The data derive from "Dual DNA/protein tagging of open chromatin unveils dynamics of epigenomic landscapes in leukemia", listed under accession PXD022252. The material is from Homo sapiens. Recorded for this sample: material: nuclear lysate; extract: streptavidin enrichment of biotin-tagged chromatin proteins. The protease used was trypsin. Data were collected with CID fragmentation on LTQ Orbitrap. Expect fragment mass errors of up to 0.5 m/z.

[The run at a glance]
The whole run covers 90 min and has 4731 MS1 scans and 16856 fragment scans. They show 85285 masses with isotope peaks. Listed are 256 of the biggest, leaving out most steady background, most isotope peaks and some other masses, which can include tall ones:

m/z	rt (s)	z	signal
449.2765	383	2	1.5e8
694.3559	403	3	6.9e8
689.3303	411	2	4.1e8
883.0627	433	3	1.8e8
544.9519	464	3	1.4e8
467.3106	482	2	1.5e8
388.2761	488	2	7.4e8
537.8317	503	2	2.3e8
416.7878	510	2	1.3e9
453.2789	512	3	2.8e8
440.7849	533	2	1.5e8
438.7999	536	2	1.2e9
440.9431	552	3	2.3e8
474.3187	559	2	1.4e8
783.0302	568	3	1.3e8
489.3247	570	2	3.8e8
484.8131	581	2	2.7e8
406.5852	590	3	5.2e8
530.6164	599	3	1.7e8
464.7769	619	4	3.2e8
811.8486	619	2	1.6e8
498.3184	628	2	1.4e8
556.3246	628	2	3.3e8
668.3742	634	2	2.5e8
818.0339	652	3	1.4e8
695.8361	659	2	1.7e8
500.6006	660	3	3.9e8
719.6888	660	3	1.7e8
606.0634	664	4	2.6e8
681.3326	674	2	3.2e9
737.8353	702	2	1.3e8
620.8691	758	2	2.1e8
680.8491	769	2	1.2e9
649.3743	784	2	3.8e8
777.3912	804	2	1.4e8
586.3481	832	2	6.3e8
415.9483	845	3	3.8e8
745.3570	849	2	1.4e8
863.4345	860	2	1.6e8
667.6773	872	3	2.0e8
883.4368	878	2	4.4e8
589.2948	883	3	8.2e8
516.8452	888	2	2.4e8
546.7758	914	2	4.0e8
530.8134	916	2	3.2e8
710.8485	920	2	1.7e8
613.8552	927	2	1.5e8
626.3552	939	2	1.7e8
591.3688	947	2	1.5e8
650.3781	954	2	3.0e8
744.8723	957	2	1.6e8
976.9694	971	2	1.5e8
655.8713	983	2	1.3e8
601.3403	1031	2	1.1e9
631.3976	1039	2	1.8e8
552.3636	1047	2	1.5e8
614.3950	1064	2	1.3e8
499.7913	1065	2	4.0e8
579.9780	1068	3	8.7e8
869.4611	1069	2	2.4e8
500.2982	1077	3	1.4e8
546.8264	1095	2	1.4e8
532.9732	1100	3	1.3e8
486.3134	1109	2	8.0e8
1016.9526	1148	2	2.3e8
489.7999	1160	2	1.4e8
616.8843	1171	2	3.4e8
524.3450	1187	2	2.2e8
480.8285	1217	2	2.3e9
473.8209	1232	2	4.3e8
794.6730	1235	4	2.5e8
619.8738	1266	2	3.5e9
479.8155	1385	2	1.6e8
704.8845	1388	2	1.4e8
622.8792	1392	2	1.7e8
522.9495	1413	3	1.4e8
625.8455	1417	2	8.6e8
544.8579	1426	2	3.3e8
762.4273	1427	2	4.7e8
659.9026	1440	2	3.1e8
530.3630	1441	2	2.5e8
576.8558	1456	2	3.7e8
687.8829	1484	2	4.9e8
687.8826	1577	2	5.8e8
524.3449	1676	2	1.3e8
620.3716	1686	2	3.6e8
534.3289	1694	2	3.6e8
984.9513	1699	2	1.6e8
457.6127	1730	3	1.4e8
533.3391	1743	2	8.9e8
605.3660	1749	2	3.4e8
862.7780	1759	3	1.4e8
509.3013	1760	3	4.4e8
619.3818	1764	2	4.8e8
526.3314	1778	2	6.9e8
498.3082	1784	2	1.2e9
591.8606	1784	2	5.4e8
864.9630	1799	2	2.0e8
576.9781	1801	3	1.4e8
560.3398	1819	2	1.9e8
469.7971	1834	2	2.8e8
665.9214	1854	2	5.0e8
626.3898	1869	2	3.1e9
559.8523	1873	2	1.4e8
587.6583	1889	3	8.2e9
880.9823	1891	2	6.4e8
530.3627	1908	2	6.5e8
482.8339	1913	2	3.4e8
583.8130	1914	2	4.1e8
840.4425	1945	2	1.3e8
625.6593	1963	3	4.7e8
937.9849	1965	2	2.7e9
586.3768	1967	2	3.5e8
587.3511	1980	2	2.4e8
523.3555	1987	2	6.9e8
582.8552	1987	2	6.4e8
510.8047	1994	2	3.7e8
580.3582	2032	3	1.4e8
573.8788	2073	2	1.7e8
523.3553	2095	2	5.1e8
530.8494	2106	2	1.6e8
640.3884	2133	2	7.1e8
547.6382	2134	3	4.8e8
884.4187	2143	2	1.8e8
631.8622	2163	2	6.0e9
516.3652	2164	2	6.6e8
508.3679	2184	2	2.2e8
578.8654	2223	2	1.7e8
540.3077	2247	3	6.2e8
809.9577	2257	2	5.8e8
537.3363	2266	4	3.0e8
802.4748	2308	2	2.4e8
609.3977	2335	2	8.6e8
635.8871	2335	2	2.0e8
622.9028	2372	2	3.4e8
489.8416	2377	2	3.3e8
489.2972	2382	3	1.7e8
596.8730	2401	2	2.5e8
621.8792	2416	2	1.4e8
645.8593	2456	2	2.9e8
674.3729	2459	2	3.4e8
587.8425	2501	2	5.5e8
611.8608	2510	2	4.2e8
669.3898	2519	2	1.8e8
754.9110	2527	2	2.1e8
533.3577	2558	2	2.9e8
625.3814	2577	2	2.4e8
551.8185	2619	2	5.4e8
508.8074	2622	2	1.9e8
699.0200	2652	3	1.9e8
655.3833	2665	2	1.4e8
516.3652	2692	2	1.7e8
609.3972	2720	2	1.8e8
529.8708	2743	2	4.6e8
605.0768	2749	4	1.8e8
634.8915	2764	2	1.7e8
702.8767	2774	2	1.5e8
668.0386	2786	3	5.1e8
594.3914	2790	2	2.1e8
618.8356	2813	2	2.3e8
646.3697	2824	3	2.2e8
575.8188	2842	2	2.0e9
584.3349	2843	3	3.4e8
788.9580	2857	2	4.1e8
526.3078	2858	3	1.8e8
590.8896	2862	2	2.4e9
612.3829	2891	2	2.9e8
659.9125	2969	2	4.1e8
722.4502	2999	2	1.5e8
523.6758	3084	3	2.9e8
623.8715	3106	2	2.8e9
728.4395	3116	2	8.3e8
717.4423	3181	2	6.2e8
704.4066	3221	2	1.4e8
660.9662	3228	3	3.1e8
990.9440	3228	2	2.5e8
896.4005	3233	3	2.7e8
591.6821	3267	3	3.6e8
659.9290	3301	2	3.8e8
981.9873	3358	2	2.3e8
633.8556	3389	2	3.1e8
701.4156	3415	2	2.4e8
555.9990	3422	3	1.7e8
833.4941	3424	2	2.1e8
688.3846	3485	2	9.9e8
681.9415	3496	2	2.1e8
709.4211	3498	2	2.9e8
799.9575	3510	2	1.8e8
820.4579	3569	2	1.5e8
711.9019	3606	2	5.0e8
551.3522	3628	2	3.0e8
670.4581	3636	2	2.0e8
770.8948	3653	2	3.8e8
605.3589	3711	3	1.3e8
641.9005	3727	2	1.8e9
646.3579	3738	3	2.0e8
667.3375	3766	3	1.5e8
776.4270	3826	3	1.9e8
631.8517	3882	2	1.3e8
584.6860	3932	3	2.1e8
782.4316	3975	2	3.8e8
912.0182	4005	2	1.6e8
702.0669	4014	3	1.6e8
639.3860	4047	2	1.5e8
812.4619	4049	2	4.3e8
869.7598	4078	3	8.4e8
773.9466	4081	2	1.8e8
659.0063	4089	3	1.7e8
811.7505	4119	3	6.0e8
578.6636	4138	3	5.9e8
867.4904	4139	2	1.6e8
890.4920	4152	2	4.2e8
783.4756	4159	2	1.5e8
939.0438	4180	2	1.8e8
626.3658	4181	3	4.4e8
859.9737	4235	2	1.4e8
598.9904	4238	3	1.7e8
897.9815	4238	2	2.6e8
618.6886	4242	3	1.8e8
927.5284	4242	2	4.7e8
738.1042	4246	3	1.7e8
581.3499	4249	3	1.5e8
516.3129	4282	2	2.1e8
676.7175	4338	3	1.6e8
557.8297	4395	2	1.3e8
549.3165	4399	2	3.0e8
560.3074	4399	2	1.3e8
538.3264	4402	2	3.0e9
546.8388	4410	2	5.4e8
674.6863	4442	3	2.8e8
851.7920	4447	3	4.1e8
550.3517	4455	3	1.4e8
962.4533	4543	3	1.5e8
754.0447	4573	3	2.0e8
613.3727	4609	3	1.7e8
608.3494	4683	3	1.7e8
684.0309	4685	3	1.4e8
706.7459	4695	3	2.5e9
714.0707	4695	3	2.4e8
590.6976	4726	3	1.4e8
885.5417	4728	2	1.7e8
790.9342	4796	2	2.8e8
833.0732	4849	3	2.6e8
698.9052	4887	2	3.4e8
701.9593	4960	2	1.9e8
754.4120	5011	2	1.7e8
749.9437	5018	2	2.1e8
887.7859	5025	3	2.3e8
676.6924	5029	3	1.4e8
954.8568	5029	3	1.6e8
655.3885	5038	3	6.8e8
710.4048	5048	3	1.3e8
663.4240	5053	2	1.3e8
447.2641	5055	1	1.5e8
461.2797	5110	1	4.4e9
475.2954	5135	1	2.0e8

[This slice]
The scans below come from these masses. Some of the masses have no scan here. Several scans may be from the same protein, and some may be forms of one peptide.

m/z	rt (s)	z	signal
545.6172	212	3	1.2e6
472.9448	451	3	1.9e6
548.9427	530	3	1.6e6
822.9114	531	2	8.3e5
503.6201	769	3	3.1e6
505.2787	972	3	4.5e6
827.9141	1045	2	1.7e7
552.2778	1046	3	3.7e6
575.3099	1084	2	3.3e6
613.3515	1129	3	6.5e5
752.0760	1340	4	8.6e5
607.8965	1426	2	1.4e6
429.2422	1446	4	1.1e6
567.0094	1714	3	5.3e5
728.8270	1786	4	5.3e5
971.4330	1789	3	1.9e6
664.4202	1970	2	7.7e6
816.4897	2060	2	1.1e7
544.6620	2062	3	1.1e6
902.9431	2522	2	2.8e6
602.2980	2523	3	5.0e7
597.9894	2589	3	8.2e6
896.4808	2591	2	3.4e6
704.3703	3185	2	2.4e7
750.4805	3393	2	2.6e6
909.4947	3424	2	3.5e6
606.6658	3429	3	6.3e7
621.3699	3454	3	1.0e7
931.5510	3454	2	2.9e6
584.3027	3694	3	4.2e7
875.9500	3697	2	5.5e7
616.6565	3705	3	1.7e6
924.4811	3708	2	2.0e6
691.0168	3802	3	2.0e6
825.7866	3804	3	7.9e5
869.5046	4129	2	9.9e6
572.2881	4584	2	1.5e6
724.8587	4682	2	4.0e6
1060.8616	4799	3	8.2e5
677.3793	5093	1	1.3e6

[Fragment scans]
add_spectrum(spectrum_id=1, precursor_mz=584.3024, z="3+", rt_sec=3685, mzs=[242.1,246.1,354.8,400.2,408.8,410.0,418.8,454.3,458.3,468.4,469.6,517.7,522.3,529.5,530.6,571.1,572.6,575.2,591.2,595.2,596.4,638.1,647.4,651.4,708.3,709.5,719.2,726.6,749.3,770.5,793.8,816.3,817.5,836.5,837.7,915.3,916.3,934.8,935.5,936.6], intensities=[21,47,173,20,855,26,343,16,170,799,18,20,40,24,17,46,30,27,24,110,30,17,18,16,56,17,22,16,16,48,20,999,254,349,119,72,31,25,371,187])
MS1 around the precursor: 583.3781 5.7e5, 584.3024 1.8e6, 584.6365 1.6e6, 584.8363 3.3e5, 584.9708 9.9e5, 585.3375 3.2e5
Suggested sequence: (tmt)-FAFIQVPQDDDAR 99%
From: Staphylococcal nuclease domain-containing protein 1 (SND1, Q7KZF4)
Peak annotations: y2 246.1, b4^2 354.8, y7^2 408.8, b5^2 418.8, y8^2 458.3, b6^2 468.4, y9^2 522.3, y5 591.2, b3 595.2, b3 13C 596.4, b4 708.3, b4 13C 709.5, y6 719.2, y7 816.3, y7 13C 817.5, b5 836.5, b5 13C 837.7, y8 915.3, y8 13C 916.3, b6 935.5, b6 13C 936.6

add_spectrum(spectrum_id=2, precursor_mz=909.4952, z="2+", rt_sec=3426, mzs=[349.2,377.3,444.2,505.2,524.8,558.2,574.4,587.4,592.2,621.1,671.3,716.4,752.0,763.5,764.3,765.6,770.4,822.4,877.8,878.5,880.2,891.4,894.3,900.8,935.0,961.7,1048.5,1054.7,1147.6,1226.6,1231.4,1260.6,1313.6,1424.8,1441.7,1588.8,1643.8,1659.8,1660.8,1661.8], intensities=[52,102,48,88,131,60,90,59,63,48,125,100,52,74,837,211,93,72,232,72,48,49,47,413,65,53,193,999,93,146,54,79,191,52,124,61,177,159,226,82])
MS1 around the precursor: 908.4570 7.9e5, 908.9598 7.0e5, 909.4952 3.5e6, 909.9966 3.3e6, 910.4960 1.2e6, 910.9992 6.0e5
Suggested sequence: (tmt)-FQSGDFHVINGVLR 99%
From: Exportin-2 (CSE1L, P55060)
Peak annotations: a1 349.2, b1 377.3, y4 444.2, b2 505.2, b7^2 524.8, y5 558.2, b3-18 or b8^2 574.4, b3 592.2, y6 671.3, b11^2 716.4, b5 764.3, y7 770.4, b13^2 822.4, b6-17 894.3, precursor-18^2 900.8, b7 1048.5, y9 1054.7, b8 1147.6, y11 1226.6, b9 1260.6, y12 1313.6, y13 1441.7, b13 1643.8

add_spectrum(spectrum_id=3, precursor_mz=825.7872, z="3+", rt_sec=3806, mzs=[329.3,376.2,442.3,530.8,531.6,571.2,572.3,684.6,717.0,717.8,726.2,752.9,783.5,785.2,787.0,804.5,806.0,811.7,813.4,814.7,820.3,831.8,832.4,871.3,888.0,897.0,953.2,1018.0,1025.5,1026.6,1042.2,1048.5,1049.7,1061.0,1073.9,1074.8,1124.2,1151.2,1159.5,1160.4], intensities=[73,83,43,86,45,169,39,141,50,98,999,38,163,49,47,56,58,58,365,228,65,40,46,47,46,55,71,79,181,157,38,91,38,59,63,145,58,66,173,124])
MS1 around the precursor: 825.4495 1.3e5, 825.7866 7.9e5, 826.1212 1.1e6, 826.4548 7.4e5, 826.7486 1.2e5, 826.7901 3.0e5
Suggested sequence: (tmt)-VLELEPN(deam)NFEATNELRK(tmt) 95%
From: RNA polymerase II-associated protein 3 (RPAP3, Q9H6T3)
Peak annotations: b1 329.3, y1 376.2, b2 442.3, y7^2 530.8, b3 571.2, b3 13C 572.3, b4 684.6, y10^2 726.2, y11^2 783.5, b5 813.4, y12^2 831.8, y14^2 953.2, b7 1025.5, y16^2 1073.9

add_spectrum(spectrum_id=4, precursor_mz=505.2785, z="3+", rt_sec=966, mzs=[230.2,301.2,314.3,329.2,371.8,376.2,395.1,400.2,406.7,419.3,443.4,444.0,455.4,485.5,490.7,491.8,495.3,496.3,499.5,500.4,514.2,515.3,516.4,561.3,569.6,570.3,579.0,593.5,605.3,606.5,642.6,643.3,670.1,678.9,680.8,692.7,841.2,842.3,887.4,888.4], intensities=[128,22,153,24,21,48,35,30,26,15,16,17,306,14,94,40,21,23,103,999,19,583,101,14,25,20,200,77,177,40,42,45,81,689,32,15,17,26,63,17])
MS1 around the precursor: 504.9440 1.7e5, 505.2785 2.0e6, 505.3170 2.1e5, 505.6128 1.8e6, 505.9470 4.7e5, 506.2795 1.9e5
Suggested sequence: (tmt)-VADISGDTQK(tmt), carrying a sodium ion in place of a proton (+21.982 Da) at an undetermined site 90%
From: Staphylococcal nuclease domain-containing protein 1 (SND1, Q7KZF4)
Peak annotations: a1 301.2, b1 329.2, y4^2 371.8, y1 376.2, b7^2 455.4, precursor-18^3 499.5, y7^2 500.4, b3 515.3, b3 13C 516.4, y9^2 593.5, y3 605.3, y3 13C 606.5

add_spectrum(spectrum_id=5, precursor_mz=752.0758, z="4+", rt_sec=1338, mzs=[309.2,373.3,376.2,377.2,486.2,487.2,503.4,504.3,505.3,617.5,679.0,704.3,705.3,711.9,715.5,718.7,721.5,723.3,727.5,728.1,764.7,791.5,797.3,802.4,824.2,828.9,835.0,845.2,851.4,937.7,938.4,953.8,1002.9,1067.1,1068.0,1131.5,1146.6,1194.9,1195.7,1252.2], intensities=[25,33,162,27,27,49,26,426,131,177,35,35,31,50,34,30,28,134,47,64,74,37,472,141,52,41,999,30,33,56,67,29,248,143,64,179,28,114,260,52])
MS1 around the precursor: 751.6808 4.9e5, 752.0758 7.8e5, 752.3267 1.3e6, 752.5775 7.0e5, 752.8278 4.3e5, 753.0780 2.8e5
Suggested sequence: none found

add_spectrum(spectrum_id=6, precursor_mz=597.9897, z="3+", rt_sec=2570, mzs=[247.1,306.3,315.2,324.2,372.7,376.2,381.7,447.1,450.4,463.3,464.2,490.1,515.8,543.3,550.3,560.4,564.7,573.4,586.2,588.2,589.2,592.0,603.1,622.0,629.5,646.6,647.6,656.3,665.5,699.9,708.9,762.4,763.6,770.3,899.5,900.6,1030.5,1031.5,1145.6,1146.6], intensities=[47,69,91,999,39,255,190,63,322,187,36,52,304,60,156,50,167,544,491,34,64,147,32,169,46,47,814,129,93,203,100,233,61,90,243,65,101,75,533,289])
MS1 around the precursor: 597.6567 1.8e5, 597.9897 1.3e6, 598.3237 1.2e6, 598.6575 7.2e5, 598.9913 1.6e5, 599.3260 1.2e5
Suggested sequence: (tmt)-ALELNEMDPSSK(tmt) 99%
From: Oxysterol-binding protein-related protein 3 (OSBPL3, Q9H4L5)
Peak annotations: y4^2 324.2, y1 376.2, y5^2 381.7, y6^2 447.1, b6^2 450.4, y2 463.3, y2 13C 464.2, b7^2 515.8, b3 543.3, y3 550.3, b8-18^2 or b8-17^2 564.7, b8^2 573.4, precursor-18^3 592.0, b9^2 622.0, y4-18 629.5, y4 647.6, b4 or b10-18^2 656.3, b10^2 665.5, b11-18^2 699.9, b11^2 708.9, y5 762.4, y5 13C 763.6, b5 770.3, b6 899.5, b6 13C 900.6, b7 1030.5, b7 13C 1031.5, b8 1145.6, b8 13C 1146.6

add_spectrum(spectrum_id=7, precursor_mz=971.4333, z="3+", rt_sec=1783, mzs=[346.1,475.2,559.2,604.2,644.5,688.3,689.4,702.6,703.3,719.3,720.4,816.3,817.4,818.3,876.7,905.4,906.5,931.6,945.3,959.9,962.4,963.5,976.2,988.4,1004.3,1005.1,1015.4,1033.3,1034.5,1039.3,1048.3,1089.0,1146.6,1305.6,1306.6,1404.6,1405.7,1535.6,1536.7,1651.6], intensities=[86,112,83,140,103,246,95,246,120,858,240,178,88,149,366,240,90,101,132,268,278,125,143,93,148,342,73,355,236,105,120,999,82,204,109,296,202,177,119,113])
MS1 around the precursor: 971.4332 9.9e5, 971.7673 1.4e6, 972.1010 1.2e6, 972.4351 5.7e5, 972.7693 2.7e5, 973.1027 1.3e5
Suggested sequence: (tmt)-DTLEGAGDTSEVMDTQAGSVDEENGR 99%
From: Set1/Ash2 histone methyltransferase complex subunit ASH2 (ASH2L, Q9UBL3)
Peak annotations: y3 346.1, y4 475.2, b3 559.2, y5 604.2, b4 688.3, y6 719.3, y6 13C 720.4, b6 816.3, b6 13C 817.4, y7 818.3, b15^2 876.7, y8 905.4, y8 13C 906.5, b16-18^2 931.6, y9-17 945.3, y9 962.4, y9 13C 963.5, b17^2 976.2, b8 988.4, b18^2 1004.3, y10-18 1015.4, y10 1033.3, b19^2 1048.3, b11 1305.6, b11 13C 1306.6, b12 1404.6, b12 13C 1405.7, b13 1535.6, b13 13C 1536.7

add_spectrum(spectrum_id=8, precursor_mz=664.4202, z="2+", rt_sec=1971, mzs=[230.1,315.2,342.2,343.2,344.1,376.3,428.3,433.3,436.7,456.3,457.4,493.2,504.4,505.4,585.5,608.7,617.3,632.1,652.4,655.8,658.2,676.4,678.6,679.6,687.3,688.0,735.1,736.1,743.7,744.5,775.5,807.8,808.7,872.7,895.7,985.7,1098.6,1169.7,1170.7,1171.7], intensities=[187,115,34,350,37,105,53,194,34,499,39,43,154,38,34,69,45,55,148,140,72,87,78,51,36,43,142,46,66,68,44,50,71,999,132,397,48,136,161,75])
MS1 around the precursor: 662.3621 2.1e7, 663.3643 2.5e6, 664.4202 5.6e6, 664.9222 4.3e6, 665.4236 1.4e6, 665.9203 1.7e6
Suggested sequence: (tmt)-ILPVNEGK(tmt) 99%
From: Ribosome maturation protein SBDS (SBDS, Q9Y3A5)
Peak annotations: a1 315.2, b1 343.2, y1 376.3, a2 428.3, y2 433.3, y6^2 436.7, b2 456.3, b2 13C 457.4, y7^2 493.2, b4 652.4, y4-18 658.2, y4 676.4, y5 775.5, y6 872.7, b6 895.7, y7 985.7

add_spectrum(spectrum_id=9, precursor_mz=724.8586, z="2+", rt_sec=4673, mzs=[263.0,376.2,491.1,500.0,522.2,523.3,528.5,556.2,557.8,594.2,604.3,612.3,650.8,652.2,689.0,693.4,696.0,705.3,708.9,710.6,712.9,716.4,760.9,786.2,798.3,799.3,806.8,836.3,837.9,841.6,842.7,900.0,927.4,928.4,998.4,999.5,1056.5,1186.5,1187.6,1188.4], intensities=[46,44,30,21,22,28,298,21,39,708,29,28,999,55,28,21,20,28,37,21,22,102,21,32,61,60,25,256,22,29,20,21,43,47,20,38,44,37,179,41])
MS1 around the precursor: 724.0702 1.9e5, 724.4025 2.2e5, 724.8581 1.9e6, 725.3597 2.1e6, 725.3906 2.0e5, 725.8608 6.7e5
Suggested sequence: (tmt)-DPVAWEAGMLM 99%
From: Melanoma-associated antigen B1 (MAGEB1, P43366)
Peak annotations: y2 263.0, y5 522.2, b3-18 523.3, b4-18 594.2, b4 612.3, b5 798.3, b6 927.4, b7 998.4, b9 1186.5

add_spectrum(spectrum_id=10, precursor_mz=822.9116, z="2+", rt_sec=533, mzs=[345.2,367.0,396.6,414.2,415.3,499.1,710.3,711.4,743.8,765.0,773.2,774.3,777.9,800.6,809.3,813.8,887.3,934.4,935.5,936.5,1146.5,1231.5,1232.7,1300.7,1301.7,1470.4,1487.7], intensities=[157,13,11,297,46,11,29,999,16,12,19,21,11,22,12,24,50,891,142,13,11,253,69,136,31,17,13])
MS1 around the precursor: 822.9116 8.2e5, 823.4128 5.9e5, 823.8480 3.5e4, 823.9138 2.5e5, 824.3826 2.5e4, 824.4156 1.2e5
Suggested sequence: (tmt)-DPGPDPGPGPDPAAR 90%
From: E3 ubiquitin-protein ligase TRIM65 (TRIM65, Q6PJ69)
Peak annotations: b1 345.2, y4 or a2 414.2, b5 711.4, precursor-18^2 813.8, y10 934.4, y10 13C 935.5, y12 1146.5, b11 1231.5, b11 13C 1232.7, y14 1300.7, y14 13C 1301.7

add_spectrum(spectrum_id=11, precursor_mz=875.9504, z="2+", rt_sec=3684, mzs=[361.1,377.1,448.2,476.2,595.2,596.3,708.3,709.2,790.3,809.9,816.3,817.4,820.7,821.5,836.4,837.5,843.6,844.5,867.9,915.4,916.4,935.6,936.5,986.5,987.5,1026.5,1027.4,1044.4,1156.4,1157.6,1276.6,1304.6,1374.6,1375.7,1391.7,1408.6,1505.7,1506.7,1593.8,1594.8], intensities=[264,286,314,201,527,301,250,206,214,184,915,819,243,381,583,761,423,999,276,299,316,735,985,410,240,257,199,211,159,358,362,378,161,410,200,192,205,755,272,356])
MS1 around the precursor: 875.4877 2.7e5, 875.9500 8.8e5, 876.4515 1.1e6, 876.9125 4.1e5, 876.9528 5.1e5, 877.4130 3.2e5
The same neutral mass as scan 1, in a different charge state and at about the same time. Recurring here: that scan's b3, b4, b5, b6, y7 and y8.
Suggested sequence: (tmt)-FAFIQVPQDDDAR 99%
From: Staphylococcal nuclease domain-containing protein 1 (SND1, Q7KZF4)
Peak annotations: y3 361.1, b1 377.1, b2 448.2, y4 476.2, b3 595.2, b4 708.3, y7 816.3, b5 836.4, precursor-17^2 867.9, y8 915.4, b6 935.6, y10 1156.4, y12 1374.6, b11 1505.7

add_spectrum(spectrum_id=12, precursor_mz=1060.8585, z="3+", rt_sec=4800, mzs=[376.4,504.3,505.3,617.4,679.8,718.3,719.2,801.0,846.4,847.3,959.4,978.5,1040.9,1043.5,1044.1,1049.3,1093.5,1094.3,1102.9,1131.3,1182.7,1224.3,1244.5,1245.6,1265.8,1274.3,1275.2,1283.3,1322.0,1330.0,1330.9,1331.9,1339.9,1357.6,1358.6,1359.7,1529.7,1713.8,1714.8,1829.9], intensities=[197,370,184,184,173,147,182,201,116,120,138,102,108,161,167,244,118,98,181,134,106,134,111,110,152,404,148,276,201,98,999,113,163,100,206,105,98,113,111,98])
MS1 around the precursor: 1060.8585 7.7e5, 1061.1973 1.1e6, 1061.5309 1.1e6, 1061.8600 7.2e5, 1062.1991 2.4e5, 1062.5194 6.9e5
Suggested sequence: (tmt)-LLEDGED(-h2o)FNLGDALDSSNSMQTIQK(tmt) 10% or (tmt)-LLED(-h2o)GEDFNLGDALDSSNSMQTIQK(tmt) 10% or (tmt)-LLEDGE(-h2o)DFNLGDALDSSNSMQTIQK(tmt) 10% or (tmt)-LLE(-h2o)DGEDFNLGDALDSSNSMQTIQK(tmt) 10%
From: Keratin, type I cytoskeletal 18 (KRT18, P05783) (or a close relative), if the peptide is right
Peak annotations for the leading candidate: y1 376.4, y2 504.3, y3 617.4, y4 718.3, b13^2 801.0, y5 846.4, b19-18^2 1093.5, b19^2 1102.9, b9 1244.5, b9 13C 1245.6, y9 1265.8, b10 1357.6, b12 1529.7, b14 1713.8, b14 13C 1714.8

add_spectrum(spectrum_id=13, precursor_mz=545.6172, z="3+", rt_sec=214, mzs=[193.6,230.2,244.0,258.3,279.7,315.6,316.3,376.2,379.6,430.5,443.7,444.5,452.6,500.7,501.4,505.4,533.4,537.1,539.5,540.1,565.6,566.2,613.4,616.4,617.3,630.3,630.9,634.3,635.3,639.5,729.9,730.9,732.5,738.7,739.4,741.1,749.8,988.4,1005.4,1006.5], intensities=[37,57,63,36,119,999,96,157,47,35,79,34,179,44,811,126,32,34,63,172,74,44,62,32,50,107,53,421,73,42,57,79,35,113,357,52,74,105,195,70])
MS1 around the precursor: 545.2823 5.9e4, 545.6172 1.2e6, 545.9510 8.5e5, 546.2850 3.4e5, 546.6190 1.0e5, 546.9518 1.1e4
Suggested sequence: (tmt)-REDQQDEEK(tmt) 99%
From: Zinc finger CCCH domain-containing protein 13 (ZC3H13, Q5T200)
Peak annotations: b1^2 193.6, b2^2 258.3, b3^2 315.6, y1 376.2, b4^2 379.6, b5^2 443.7, b6^2 501.4, y2 505.4, b3-17 613.4, y3-17 617.3, b3 or b8^2 630.3, y3 634.3, y3 13C 635.3, y6-17 988.4, y6 1005.4, y6 13C 1006.5

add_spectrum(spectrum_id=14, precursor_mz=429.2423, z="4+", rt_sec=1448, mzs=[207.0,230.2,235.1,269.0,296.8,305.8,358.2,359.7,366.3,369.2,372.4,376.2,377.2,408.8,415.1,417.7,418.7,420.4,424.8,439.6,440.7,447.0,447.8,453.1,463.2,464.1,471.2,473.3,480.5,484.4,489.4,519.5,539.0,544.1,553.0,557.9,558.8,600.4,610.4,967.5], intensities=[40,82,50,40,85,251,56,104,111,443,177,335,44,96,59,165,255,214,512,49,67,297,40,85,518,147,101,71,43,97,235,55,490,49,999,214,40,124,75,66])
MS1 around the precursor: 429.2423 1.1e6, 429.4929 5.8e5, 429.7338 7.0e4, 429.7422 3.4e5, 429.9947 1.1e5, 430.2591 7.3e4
Suggested sequence: (tmt)-QLEHVMHFSK(tmt) 99%
From: Transcription intermediary factor 1-alpha (TRIM24, O15164)
Peak annotations: y3^2 305.8, b4^2 or b7^3 369.2, y7^3 372.4, y1 376.2, y1 13C 377.2, b5^2 418.7, precursor-18^4 424.8, y5^2 439.6, b9^3 or y9-18^3 447.0, y9^3 453.1, y2 463.2, y2 13C 464.1, b2 471.2, y6-18^2 480.5, b6^2 484.4, y6^2 489.4, b7^2 553.0, y7^2 557.9, b3 600.4, y3 610.4, b6 967.5

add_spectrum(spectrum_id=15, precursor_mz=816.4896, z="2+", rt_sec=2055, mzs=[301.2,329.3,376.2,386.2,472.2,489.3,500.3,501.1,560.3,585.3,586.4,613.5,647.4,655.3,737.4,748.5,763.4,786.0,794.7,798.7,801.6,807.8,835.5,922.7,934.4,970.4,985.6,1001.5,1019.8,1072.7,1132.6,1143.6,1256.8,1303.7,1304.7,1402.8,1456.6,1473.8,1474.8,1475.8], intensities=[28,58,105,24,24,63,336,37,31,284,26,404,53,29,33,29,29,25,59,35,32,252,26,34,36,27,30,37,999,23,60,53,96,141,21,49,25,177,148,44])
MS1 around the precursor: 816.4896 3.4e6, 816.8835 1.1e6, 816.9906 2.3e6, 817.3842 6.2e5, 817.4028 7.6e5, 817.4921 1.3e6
Suggested sequence: (tmt)-VGNIPSSTSALK(tmt) 99%
From: Breast cancer type 1 susceptibility protein (BRCA1, P38398)
Peak annotations: a1 301.2, b1 329.3, y1 376.2, b2 386.2, y2 489.3, b3 500.3, b3 13C 501.1, y3 560.3, a4 585.3, b4 613.5, y4 647.4, y5 748.5, precursor-18^2 807.8, y6 835.5, y7 922.7, b8 985.6, y8-18 1001.5, y8 1019.8, b9 1072.7, y9 1132.6, b10 1143.6, b11 1256.8, y11 1303.7, y11 13C 1304.7

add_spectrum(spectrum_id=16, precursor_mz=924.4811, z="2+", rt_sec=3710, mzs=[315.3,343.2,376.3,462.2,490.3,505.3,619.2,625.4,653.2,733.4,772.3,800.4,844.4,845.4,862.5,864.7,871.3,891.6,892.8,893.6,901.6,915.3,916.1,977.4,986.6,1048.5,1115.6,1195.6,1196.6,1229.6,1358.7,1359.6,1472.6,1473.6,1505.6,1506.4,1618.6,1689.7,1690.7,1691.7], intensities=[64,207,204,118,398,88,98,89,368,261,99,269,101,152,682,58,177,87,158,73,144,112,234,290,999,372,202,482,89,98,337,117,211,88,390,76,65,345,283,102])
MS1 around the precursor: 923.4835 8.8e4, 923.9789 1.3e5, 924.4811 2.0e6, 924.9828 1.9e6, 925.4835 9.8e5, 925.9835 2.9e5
Suggested sequence: (tmt)-LFYFADENNEK(tmt) 99%
From: Translocating chain-associated membrane protein 2 (TRAM2, Q15035)
Peak annotations: a1 315.3, b1 343.2, y1 376.3, a2 462.2, b2 490.3, y2 505.3, y3 619.2, a3 625.4, b3 653.2, y4 733.4, a4 772.3, b4 800.4, y5-18 844.4, y5-17 845.4, y5 862.5, b5 871.3, precursor-18^2 915.3, y6 977.4, b6 986.6, y7 1048.5, b7 1115.6, y8 1195.6, y8 13C 1196.6, b8 1229.6, y9 1358.7, y9 13C 1359.6, b10 1472.6, b10 13C 1473.6, y10 1505.6, y10 13C 1506.4

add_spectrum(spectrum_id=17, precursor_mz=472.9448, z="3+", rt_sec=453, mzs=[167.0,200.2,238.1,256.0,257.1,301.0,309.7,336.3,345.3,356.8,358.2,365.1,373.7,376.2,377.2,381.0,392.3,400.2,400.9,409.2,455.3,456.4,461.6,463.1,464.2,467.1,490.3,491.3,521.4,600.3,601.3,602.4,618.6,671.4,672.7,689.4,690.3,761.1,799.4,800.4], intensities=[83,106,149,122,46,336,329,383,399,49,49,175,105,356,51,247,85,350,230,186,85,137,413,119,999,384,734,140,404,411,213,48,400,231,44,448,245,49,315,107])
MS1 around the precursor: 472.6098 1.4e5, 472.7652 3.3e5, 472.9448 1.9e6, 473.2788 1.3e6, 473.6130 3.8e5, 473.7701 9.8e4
Suggested sequence: (tmt)-QIEAQQNK(tmt) 99%
From: RNA polymerase II-associated protein 3 (RPAP3, Q9H6T3)
Peak annotations: y3^2 309.7, b4^2 336.3, y4^2 373.7, y1 376.2, y1 13C 377.2, b5^2 400.2, y5^2 409.2, b6-18^2 455.3, b6^2 464.2, precursor-18^3 467.1, y2 490.3, y2 13C 491.3, b7^2 521.4, b3 600.3, b4 671.4, b5 799.4, b5 13C 800.4

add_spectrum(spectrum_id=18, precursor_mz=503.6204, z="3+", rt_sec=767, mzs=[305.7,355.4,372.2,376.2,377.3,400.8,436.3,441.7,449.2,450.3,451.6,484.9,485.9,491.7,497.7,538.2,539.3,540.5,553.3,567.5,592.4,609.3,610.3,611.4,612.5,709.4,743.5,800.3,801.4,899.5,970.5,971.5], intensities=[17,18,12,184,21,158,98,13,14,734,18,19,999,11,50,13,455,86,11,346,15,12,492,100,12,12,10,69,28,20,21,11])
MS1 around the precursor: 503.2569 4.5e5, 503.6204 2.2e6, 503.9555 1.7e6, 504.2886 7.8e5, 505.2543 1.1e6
Suggested sequence: (tmt)-N(deam)GVNQGVAYK(tmt) 90% or (tmt)-NGVN(deam)QGVAYK(tmt) 5%
From: Set1/Ash2 histone methyltransferase complex subunit ASH2 (ASH2L, Q9UBL3)
Peak annotations for the leading candidate: y1 376.2, y1 13C 377.3, b6^2 400.8, b7^2 450.3, b8^2 485.9, precursor-18^3 497.7, y2 539.3, y2 13C 540.5, b9^2 567.5, y3 610.3, y3 13C 611.4, b6 800.3, b6 13C 801.4, b7 899.5, b8 970.5, b8 13C 971.5

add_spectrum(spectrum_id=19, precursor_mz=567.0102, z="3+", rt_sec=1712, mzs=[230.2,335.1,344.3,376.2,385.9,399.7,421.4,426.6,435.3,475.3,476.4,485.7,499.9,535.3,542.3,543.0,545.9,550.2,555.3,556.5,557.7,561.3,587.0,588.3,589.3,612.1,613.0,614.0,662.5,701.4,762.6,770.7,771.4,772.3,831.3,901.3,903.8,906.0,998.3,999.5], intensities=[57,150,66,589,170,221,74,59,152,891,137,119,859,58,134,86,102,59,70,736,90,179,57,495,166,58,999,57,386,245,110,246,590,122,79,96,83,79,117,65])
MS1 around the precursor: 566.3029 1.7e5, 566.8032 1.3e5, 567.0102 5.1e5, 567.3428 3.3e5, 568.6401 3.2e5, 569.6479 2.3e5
Suggested sequence: (tmt)-RPGEEAELLVK(tmt) 99%
From: Trinucleotide repeat-containing gene 18 protein (TNRC18, O15417)
Peak annotations: b4^2 335.1, y1 376.2, b5^2 399.7, b6^2 435.3, y2 475.3, y2 13C 476.4, b7^2 499.9, b8^2 556.5, precursor-18^3 561.3, y3 588.3, y3 13C 589.3, b9^2 613.0, b10^2 662.5, y4 701.4, b7 998.3, b7 13C 999.5

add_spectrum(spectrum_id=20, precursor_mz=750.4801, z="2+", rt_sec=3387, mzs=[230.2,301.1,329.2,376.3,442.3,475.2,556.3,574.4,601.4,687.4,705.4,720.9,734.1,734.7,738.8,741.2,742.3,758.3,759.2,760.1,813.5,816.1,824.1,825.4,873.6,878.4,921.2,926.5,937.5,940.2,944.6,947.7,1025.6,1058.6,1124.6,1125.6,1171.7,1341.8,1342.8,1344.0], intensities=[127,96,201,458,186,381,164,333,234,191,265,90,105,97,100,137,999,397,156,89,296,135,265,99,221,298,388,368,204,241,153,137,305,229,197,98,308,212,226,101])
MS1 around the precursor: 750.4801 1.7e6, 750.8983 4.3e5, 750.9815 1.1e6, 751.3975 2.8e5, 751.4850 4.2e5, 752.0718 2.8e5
Suggested sequence: (tmt)-VLNADAIVVK(tmt) 99%
From: Staphylococcal nuclease domain-containing protein 1 (SND1, Q7KZF4)
Peak annotations: a1 301.1, b1 329.2, y1 376.3, b2 442.3, y2 475.2, b3 556.3, y3 574.4, y4 687.4, b5 742.3, y5 758.3, y5 13C 759.2, b6 813.5, y6 873.6, b7 926.5, y7 944.6, b8 1025.6, y8 1058.6, b9 1124.6, b9 13C 1125.6, y9 1171.7

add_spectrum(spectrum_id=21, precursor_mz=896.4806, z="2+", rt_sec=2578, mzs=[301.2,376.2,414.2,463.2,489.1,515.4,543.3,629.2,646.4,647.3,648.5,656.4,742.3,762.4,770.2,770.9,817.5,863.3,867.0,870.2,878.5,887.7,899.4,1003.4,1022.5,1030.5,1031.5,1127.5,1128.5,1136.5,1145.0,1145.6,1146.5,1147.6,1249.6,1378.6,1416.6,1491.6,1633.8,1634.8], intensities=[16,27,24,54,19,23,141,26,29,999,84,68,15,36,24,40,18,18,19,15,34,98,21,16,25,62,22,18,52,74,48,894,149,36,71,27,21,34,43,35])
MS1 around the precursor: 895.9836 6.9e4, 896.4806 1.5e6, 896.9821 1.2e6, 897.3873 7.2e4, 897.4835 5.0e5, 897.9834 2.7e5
The same neutral mass as scan 6, at another charge and at about the same time. Recurring here: scan 6's b3, b6, b7, b8, y1, y2, y4 and y5.
Suggested sequence: (tmt)-ALELNEMDPSSK(tmt) 99%
From: Oxysterol-binding protein-related protein 3 (OSBPL3, Q9H4L5)
Peak annotations: b1 301.2, y1 376.2, b2 414.2, y2 463.2, a3 515.4, b3 543.3, y4 647.3, y4 13C 648.5, b4 656.4, y5 762.4, precursor-18^2 887.7, b6 899.4, y7 1022.5, b7 1030.5, b7 13C 1031.5, b8-18 1127.5, b8-17 1128.5, y8 1136.5, b8 1145.6, b8 13C 1146.5, y9 1249.6, y10 1378.6, b11 1416.6, y11 1491.6

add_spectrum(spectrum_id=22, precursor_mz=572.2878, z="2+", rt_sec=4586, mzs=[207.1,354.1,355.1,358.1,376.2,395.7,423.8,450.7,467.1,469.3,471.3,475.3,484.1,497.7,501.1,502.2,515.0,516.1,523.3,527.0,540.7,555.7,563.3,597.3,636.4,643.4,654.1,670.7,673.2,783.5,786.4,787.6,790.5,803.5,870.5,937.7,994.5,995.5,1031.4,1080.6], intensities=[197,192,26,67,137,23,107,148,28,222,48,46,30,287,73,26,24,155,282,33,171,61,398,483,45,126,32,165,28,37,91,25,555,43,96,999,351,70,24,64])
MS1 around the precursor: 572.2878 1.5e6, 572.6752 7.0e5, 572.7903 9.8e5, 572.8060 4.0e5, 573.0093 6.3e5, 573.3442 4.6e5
Suggested sequence: (tmt)-QLGDFFGM 99%
From: Protein Red (IK, Q13123)
Peak annotations: y2 207.1, y3 354.1, y3 13C 355.1, b1 358.1, b2 471.3, y4 501.1, y4 13C 502.2, precursor-18^2 563.3, b4 643.4, y6 673.2, y7 786.4, b5 790.5, b6 937.7, b7 994.5, b7 13C 995.5

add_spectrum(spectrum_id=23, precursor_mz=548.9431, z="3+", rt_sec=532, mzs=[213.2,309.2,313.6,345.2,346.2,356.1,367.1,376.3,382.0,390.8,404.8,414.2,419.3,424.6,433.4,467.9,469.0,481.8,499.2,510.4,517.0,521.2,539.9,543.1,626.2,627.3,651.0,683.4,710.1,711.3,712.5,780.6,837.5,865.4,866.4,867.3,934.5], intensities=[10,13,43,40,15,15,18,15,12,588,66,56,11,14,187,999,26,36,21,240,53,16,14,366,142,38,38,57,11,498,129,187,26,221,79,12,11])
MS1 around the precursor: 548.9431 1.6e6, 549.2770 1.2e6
The same neutral mass as scan 10, in a different charge state and at about the same time. Shared peaks include scan 10's b1, b5 and y10.
Suggested sequence: (tmt)-DPGPDPGPGPDPAAR 99%
From: E3 ubiquitin-protein ligase TRIM65 (TRIM65, Q6PJ69)
Peak annotations: y6^2 313.6, b1 345.2, y8^2 390.8, b6^2 404.8, b7^2 433.4, y10^2 467.9, b8^2 481.8, b3 499.2, b9^2 510.4, precursor-18^3 543.1, y6 626.2, y6 13C 627.3, y14^2 651.0, y7 683.4, b5 711.3, b5 13C 712.5, y8 780.6, y9 837.5, b7 865.4, b7 13C 866.4, y10 934.5

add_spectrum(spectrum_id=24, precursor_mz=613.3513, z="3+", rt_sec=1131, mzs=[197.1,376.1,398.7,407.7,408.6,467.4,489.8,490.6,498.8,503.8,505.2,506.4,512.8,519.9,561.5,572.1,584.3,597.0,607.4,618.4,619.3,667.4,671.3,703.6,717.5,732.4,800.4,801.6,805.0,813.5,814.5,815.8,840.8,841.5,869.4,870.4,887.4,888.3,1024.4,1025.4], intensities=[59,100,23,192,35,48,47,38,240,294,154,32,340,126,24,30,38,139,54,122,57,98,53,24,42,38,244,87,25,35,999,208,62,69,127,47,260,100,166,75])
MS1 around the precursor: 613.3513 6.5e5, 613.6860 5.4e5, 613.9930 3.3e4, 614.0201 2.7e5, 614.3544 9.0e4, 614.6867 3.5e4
Suggested sequence: (tmt)-SAPSVESHPVLEK(tmt) 99%
From: YTH domain-containing family protein 1 (YTHDF1, Q9BYJ9)
Peak annotations: y1 376.1, y5^2 407.7, b8-18^2 503.8, y2 505.2, y2 13C 506.4, b8^2 512.8, y7^2 519.9, b9^2 561.5, y8^2 584.3, precursor-18^3 607.4, y3 618.4, y3 13C 619.3, b11^2 667.4, b5 671.3, y4 717.5, b6 800.4, b6 13C 801.6, y5 814.5, b7-18 869.4, b7-18 13C 870.4, b7 887.4, b7 13C 888.3, b8 1024.4, b8 13C 1025.4

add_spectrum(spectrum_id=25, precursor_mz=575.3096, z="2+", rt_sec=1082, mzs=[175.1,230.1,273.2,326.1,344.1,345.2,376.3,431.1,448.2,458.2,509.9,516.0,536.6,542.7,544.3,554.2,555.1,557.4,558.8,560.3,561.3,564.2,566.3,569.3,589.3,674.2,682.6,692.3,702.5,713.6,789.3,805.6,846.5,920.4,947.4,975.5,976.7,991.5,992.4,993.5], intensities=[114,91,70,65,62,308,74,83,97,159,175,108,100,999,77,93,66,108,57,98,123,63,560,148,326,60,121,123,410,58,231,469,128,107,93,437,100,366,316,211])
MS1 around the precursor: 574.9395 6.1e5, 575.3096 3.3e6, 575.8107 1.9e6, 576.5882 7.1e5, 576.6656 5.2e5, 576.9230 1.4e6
Suggested sequence: (tmt)-DLMLSGER 99%
From: Breast cancer type 1 susceptibility protein (BRCA1, P38398)
Peak annotations: y1 175.1, y3-17 344.1, b1 345.2, y4-17 431.1, y4 448.2, b2 458.2, y5-17 544.3, y5 or a3 561.3, precursor-18^2 566.3, b3 589.3, y6-18 674.2, y6 692.3, b4 702.5, b5 789.3, y7 805.6, b6 846.5, b7 975.5

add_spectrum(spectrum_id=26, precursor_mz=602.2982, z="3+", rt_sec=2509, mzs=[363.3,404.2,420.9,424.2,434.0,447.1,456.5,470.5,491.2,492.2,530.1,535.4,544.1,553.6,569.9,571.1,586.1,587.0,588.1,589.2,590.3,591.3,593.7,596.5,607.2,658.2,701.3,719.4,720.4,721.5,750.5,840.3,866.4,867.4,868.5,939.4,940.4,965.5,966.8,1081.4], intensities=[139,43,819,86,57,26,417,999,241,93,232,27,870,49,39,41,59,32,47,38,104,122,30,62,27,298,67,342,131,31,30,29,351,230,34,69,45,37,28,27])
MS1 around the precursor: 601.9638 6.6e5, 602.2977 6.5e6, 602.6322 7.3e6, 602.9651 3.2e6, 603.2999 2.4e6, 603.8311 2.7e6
Suggested sequence: (tmt)-GHWDDVFLDSTQR 99%
From: RNA polymerase II-associated protein 3 (RPAP3, Q9H6T3)
Peak annotations: b4^2 363.3, y3 404.2, b5^2 420.9, b2 424.2, b6^2 470.5, y4 491.2, y4 13C 492.2, b7^2 544.1, b8-18^2 591.3, b9^2 658.2, y6 719.4, y6 13C 720.4, b5 840.3, y7 866.4, y7 13C 867.4, b6 939.4, b6 13C 940.4, y8 965.5

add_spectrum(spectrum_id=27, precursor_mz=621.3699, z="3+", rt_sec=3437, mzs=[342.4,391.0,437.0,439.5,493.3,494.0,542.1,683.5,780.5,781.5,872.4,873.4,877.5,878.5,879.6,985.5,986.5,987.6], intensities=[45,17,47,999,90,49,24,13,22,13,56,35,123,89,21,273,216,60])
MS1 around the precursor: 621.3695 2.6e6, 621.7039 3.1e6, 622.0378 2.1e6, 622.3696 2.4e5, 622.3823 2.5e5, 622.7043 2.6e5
Suggested sequence: (tmt)-SGPVMGGGLPPPPIK(tmt) 90%
From: YTH domain-containing family protein 1 (YTHDF1, Q9BYJ9)
Peak annotations: y4^2 342.4, b8^2 437.0, y6^2 439.5, b9^2 493.3, b10^2 542.1, y4 683.5, y5 780.5, y5 13C 781.5, b8 872.4, b8 13C 873.4, y6 877.5, y6 13C 878.5, b9 985.5, b9 13C 986.5

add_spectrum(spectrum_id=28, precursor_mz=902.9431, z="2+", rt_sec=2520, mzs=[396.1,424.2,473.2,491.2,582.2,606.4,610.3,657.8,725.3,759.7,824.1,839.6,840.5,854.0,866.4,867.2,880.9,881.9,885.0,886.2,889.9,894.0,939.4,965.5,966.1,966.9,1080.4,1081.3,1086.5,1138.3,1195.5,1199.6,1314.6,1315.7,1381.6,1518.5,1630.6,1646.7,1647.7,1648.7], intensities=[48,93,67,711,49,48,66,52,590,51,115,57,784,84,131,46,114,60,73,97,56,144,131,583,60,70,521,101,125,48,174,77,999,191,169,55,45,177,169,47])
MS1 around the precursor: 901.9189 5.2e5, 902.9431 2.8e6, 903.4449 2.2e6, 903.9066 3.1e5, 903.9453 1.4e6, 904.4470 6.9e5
Same neutral mass as scan 26, at another charge and at about the same time. Shared peaks include that scan's b2, b5, b6, b9^2, y4, y7 and y8.
Suggested sequence: (tmt)-GHWDDVFLDSTQR 99%
From: RNA polymerase II-associated protein 3 (RPAP3, Q9H6T3)
Peak annotations: a2 396.1, b2 424.2, y4-18 473.2, y4 491.2, a3 582.2, y5 606.4, b3 610.3, b9^2 657.8, b4 725.3, y12^2 759.7, b5 840.5, y7 866.4, y7 13C 867.2, precursor-18^2 894.0, b6 939.4, y8 965.5, y9 1080.4, y9 13C 1081.3, b7 1086.5, y10 1195.5, b8 1199.6, b9 1314.6, b9 13C 1315.7, y11 1381.6, y12 1518.5, b12 1630.6

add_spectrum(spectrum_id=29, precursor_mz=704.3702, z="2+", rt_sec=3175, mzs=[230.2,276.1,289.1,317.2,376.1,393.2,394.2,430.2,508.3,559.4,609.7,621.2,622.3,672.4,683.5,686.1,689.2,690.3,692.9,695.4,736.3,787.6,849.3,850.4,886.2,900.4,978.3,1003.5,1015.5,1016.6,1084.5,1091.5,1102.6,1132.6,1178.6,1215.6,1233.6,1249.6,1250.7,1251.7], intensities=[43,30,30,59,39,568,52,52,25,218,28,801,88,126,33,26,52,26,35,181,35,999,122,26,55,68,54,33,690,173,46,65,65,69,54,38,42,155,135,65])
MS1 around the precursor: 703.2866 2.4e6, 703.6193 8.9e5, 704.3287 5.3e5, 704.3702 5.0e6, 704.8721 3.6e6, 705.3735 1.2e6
Suggested sequence: (tmt)-SLEIDLDSMR 99%
From: Keratin, type I cytoskeletal 18 (KRT18, P05783) (or a close relative)
Peak annotations: b1 317.2, y3-17 376.1, y3 393.2, y3 13C 394.2, b2 430.2, y4 508.3, b3 559.4, y5 621.2, y5 13C 622.3, b4 672.4, precursor-18^2 695.4, y6 736.3, b5 787.6, y7 849.3, y7 13C 850.4, b6 900.4, y8 978.3, b7 1015.5, b7 13C 1016.6, b8-18 1084.5, y9 1091.5, b8 1102.6, b9-18 1215.6, b9 1233.6

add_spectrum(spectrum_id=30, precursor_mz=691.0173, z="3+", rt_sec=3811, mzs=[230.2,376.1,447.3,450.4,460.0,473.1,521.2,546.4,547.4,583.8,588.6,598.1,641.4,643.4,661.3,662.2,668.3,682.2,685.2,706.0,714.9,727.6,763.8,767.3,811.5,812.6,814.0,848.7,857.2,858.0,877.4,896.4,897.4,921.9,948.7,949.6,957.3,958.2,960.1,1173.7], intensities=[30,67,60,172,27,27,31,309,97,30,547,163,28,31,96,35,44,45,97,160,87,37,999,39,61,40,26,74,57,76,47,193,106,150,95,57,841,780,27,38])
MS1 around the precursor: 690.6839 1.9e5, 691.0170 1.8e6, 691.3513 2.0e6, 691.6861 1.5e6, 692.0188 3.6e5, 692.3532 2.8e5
Suggested sequence: (tmt)-GYAFVEFESEDVAK(tmt) + a sodium ion in place of a proton (+21.982 Da) (site open) 90%
From: MKI67 FHA domain-interacting nucleolar phosphoprotein (NIFK, Q9BYG3)
Peak annotations: y1 376.1, y2 447.3, b2 450.4, b3 521.2, y3 546.4, y3 13C 547.4, y8^2 588.6, b8^2 598.1, b9^2 641.4, y4-18 643.4, y4 661.3, y4 13C 662.2, b4 668.3, precursor-18^3 685.2, b10^2 706.0, b11^2 763.8, y12^2 811.5, y6 877.4, b6 896.4, b6 13C 897.4

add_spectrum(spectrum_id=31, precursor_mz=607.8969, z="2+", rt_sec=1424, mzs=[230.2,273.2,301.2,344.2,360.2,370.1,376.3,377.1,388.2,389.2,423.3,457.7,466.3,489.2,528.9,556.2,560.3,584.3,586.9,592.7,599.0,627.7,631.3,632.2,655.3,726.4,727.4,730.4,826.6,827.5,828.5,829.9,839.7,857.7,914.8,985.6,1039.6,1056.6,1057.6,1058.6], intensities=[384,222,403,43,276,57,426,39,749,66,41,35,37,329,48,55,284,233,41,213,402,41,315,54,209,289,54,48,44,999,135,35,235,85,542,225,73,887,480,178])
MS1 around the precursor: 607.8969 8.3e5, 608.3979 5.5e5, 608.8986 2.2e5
Suggested sequence: (tmt)-ASPVAALK(tmt) 99%
From: Trinucleotide repeat-containing gene 18 protein (TNRC18, O15417)
Peak annotations: a1 273.2, b1 301.2, a2 360.2, b2-18 370.1, y1 376.3, y1 13C 377.1, b2 388.2, b2 13C 389.2, y2 489.2, a4 556.2, y3 560.3, b4 584.3, precursor-18^2 599.0, y4 631.3, y4 13C 632.2, b5 655.3, b6 726.4, b6 13C 727.4, y5 730.4, y6 827.5, y6 13C 828.5

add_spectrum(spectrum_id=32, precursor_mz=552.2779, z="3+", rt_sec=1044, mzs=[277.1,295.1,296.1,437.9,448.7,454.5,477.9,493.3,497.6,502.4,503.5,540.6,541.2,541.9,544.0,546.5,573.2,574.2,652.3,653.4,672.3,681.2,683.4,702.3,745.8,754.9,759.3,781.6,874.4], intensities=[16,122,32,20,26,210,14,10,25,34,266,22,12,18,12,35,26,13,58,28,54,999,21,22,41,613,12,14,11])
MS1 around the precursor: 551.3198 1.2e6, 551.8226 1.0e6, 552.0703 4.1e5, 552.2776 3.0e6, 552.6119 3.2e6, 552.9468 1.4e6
Suggested sequence: (tmt)-DVEEGDEK(tmt)FE 99%
From: Ribosome maturation protein SBDS (SBDS, Q9Y3A5)
Peak annotations: y2 295.1, b6^2 437.9, y5^2 448.7, b7^2 502.4, b3 573.2, b3 13C 574.2, y3 652.3, y3 13C 653.4, b8^2 681.2, b4 702.3, b5 759.3, b6 874.4

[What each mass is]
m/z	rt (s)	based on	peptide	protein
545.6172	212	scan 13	(tmt)-REDQQDEEK(tmt)	ZC3H13
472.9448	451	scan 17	(tmt)-QIEAQQNK(tmt)	RPAP3
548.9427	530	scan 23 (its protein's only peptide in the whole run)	(tmt)-DPGPDPGPGPDPAAR	TRIM65 (rests on one peptide)
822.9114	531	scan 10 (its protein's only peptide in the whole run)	(tmt)-DPGPDPGPGPDPAAR	TRIM65 (rests on one peptide)
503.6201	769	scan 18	(tmt)-N(deam)GVNQGVAYK(tmt) (site uncertain)	ASH2L
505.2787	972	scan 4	(tmt)-VADISGDTQK(tmt) + a sodium ion in place of a proton (+21.982 Da) (site open)	SND1
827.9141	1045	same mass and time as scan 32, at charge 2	(tmt)-DVEEGDEK(tmt)FE	SBDS
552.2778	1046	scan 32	(tmt)-DVEEGDEK(tmt)FE	SBDS
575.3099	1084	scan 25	(tmt)-DLMLSGER	BRCA1
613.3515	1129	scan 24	(tmt)-SAPSVESHPVLEK(tmt)	YTHDF1
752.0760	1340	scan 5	not assigned	-
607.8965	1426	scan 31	(tmt)-ASPVAALK(tmt)	TNRC18
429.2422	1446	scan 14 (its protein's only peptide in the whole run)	(tmt)-QLEHVMHFSK(tmt)	TRIM24 (rests on one peptide)
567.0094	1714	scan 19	(tmt)-RPGEEAELLVK(tmt)	TNRC18
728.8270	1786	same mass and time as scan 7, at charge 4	(tmt)-DTLEGAGDTSEVMDTQAGSVDEENGR	ASH2L
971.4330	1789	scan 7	(tmt)-DTLEGAGDTSEVMDTQAGSVDEENGR	ASH2L
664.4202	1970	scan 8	(tmt)-ILPVNEGK(tmt)	SBDS
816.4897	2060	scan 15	(tmt)-VGNIPSSTSALK(tmt)	BRCA1
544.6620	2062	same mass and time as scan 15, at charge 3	(tmt)-VGNIPSSTSALK(tmt)	BRCA1
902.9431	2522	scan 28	(tmt)-GHWDDVFLDSTQR	RPAP3
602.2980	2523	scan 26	(tmt)-GHWDDVFLDSTQR	RPAP3
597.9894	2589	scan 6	(tmt)-ALELNEMDPSSK(tmt)	OSBPL3
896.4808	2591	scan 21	(tmt)-ALELNEMDPSSK(tmt)	OSBPL3
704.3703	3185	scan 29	(tmt)-SLEIDLDSMR	KRT18 (or a close relative)
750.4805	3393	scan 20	(tmt)-VLNADAIVVK(tmt)	SND1
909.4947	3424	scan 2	(tmt)-FQSGDFHVINGVLR	CSE1L
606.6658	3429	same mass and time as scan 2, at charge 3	(tmt)-FQSGDFHVINGVLR	CSE1L
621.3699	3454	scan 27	(tmt)-SGPVMGGGLPPPPIK(tmt)	YTHDF1
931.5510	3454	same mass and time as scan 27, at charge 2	(tmt)-SGPVMGGGLPPPPIK(tmt)	YTHDF1
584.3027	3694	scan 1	(tmt)-FAFIQVPQDDDAR	SND1
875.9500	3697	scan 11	(tmt)-FAFIQVPQDDDAR	SND1
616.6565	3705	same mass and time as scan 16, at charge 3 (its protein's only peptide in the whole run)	(tmt)-LFYFADENNEK(tmt)	TRAM2 (rests on one peptide)
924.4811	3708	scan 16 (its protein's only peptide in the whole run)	(tmt)-LFYFADENNEK(tmt)	TRAM2 (rests on one peptide)
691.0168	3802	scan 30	(tmt)-GYAFVEFESEDVAK(tmt), carrying a sodium ion in place of a proton (+21.982 Da) at an undetermined site	NIFK
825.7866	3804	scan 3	(tmt)-VLELEPN(deam)NFEATNELRK(tmt)	RPAP3
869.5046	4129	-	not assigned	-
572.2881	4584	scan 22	(tmt)-QLGDFFGM	IK
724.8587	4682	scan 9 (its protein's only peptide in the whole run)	(tmt)-DPVAWEAGMLM	MAGEB1 (rests on one peptide)
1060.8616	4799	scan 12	(tmt)-LLEDGED(-h2o)FNLGDALDSSNSMQTIQK(tmt) (only a guess)	KRT18 (or a close relative), if the peptide is right
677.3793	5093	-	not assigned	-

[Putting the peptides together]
- Scans 1, 4, 11 and 20: 3 peptides of Staphylococcal nuclease domain-containing protein 1 (SND1, Q7KZF4). These scans cover residues 350-359, 504-513 and 798-810 of its 910 residues.
- Scans 3, 17, 26 and 28: 3 peptides of RNA polymerase II-associated protein 3 (RPAP3, Q9H6T3). These scans cover residues 227-243, 272-279 and 401-413 of its 665 residues.
- Scans 7 and 18: 2 peptides of Set1/Ash2 histone methyltransferase complex subunit ASH2 (ASH2L, Q9UBL3). These scans cover residues 83-108 and 546-555 of its 628 residues.
- Scans 8 and 32: 2 peptides of Ribosome maturation protein SBDS (SBDS, Q9Y3A5). These scans cover residues 177-184 and 241-250 of its 250 residues.
- Scans 15 and 25: 2 peptides of Breast cancer type 1 susceptibility protein (BRCA1, P38398). These scans cover residues 749-756 and 1590-1601 of its 1863 residues.
- Scans 19 and 31: 2 peptides of Trinucleotide repeat-containing gene 18 protein (TNRC18, O15417). These scans cover residues 998-1005 and 2453-2463 of its 2968 residues.
- Scans 24 and 27: 2 peptides of YTH domain-containing family protein 1 (YTHDF1, Q9BYJ9). These scans cover residues 252-266 and 358-370 of its 559 residues.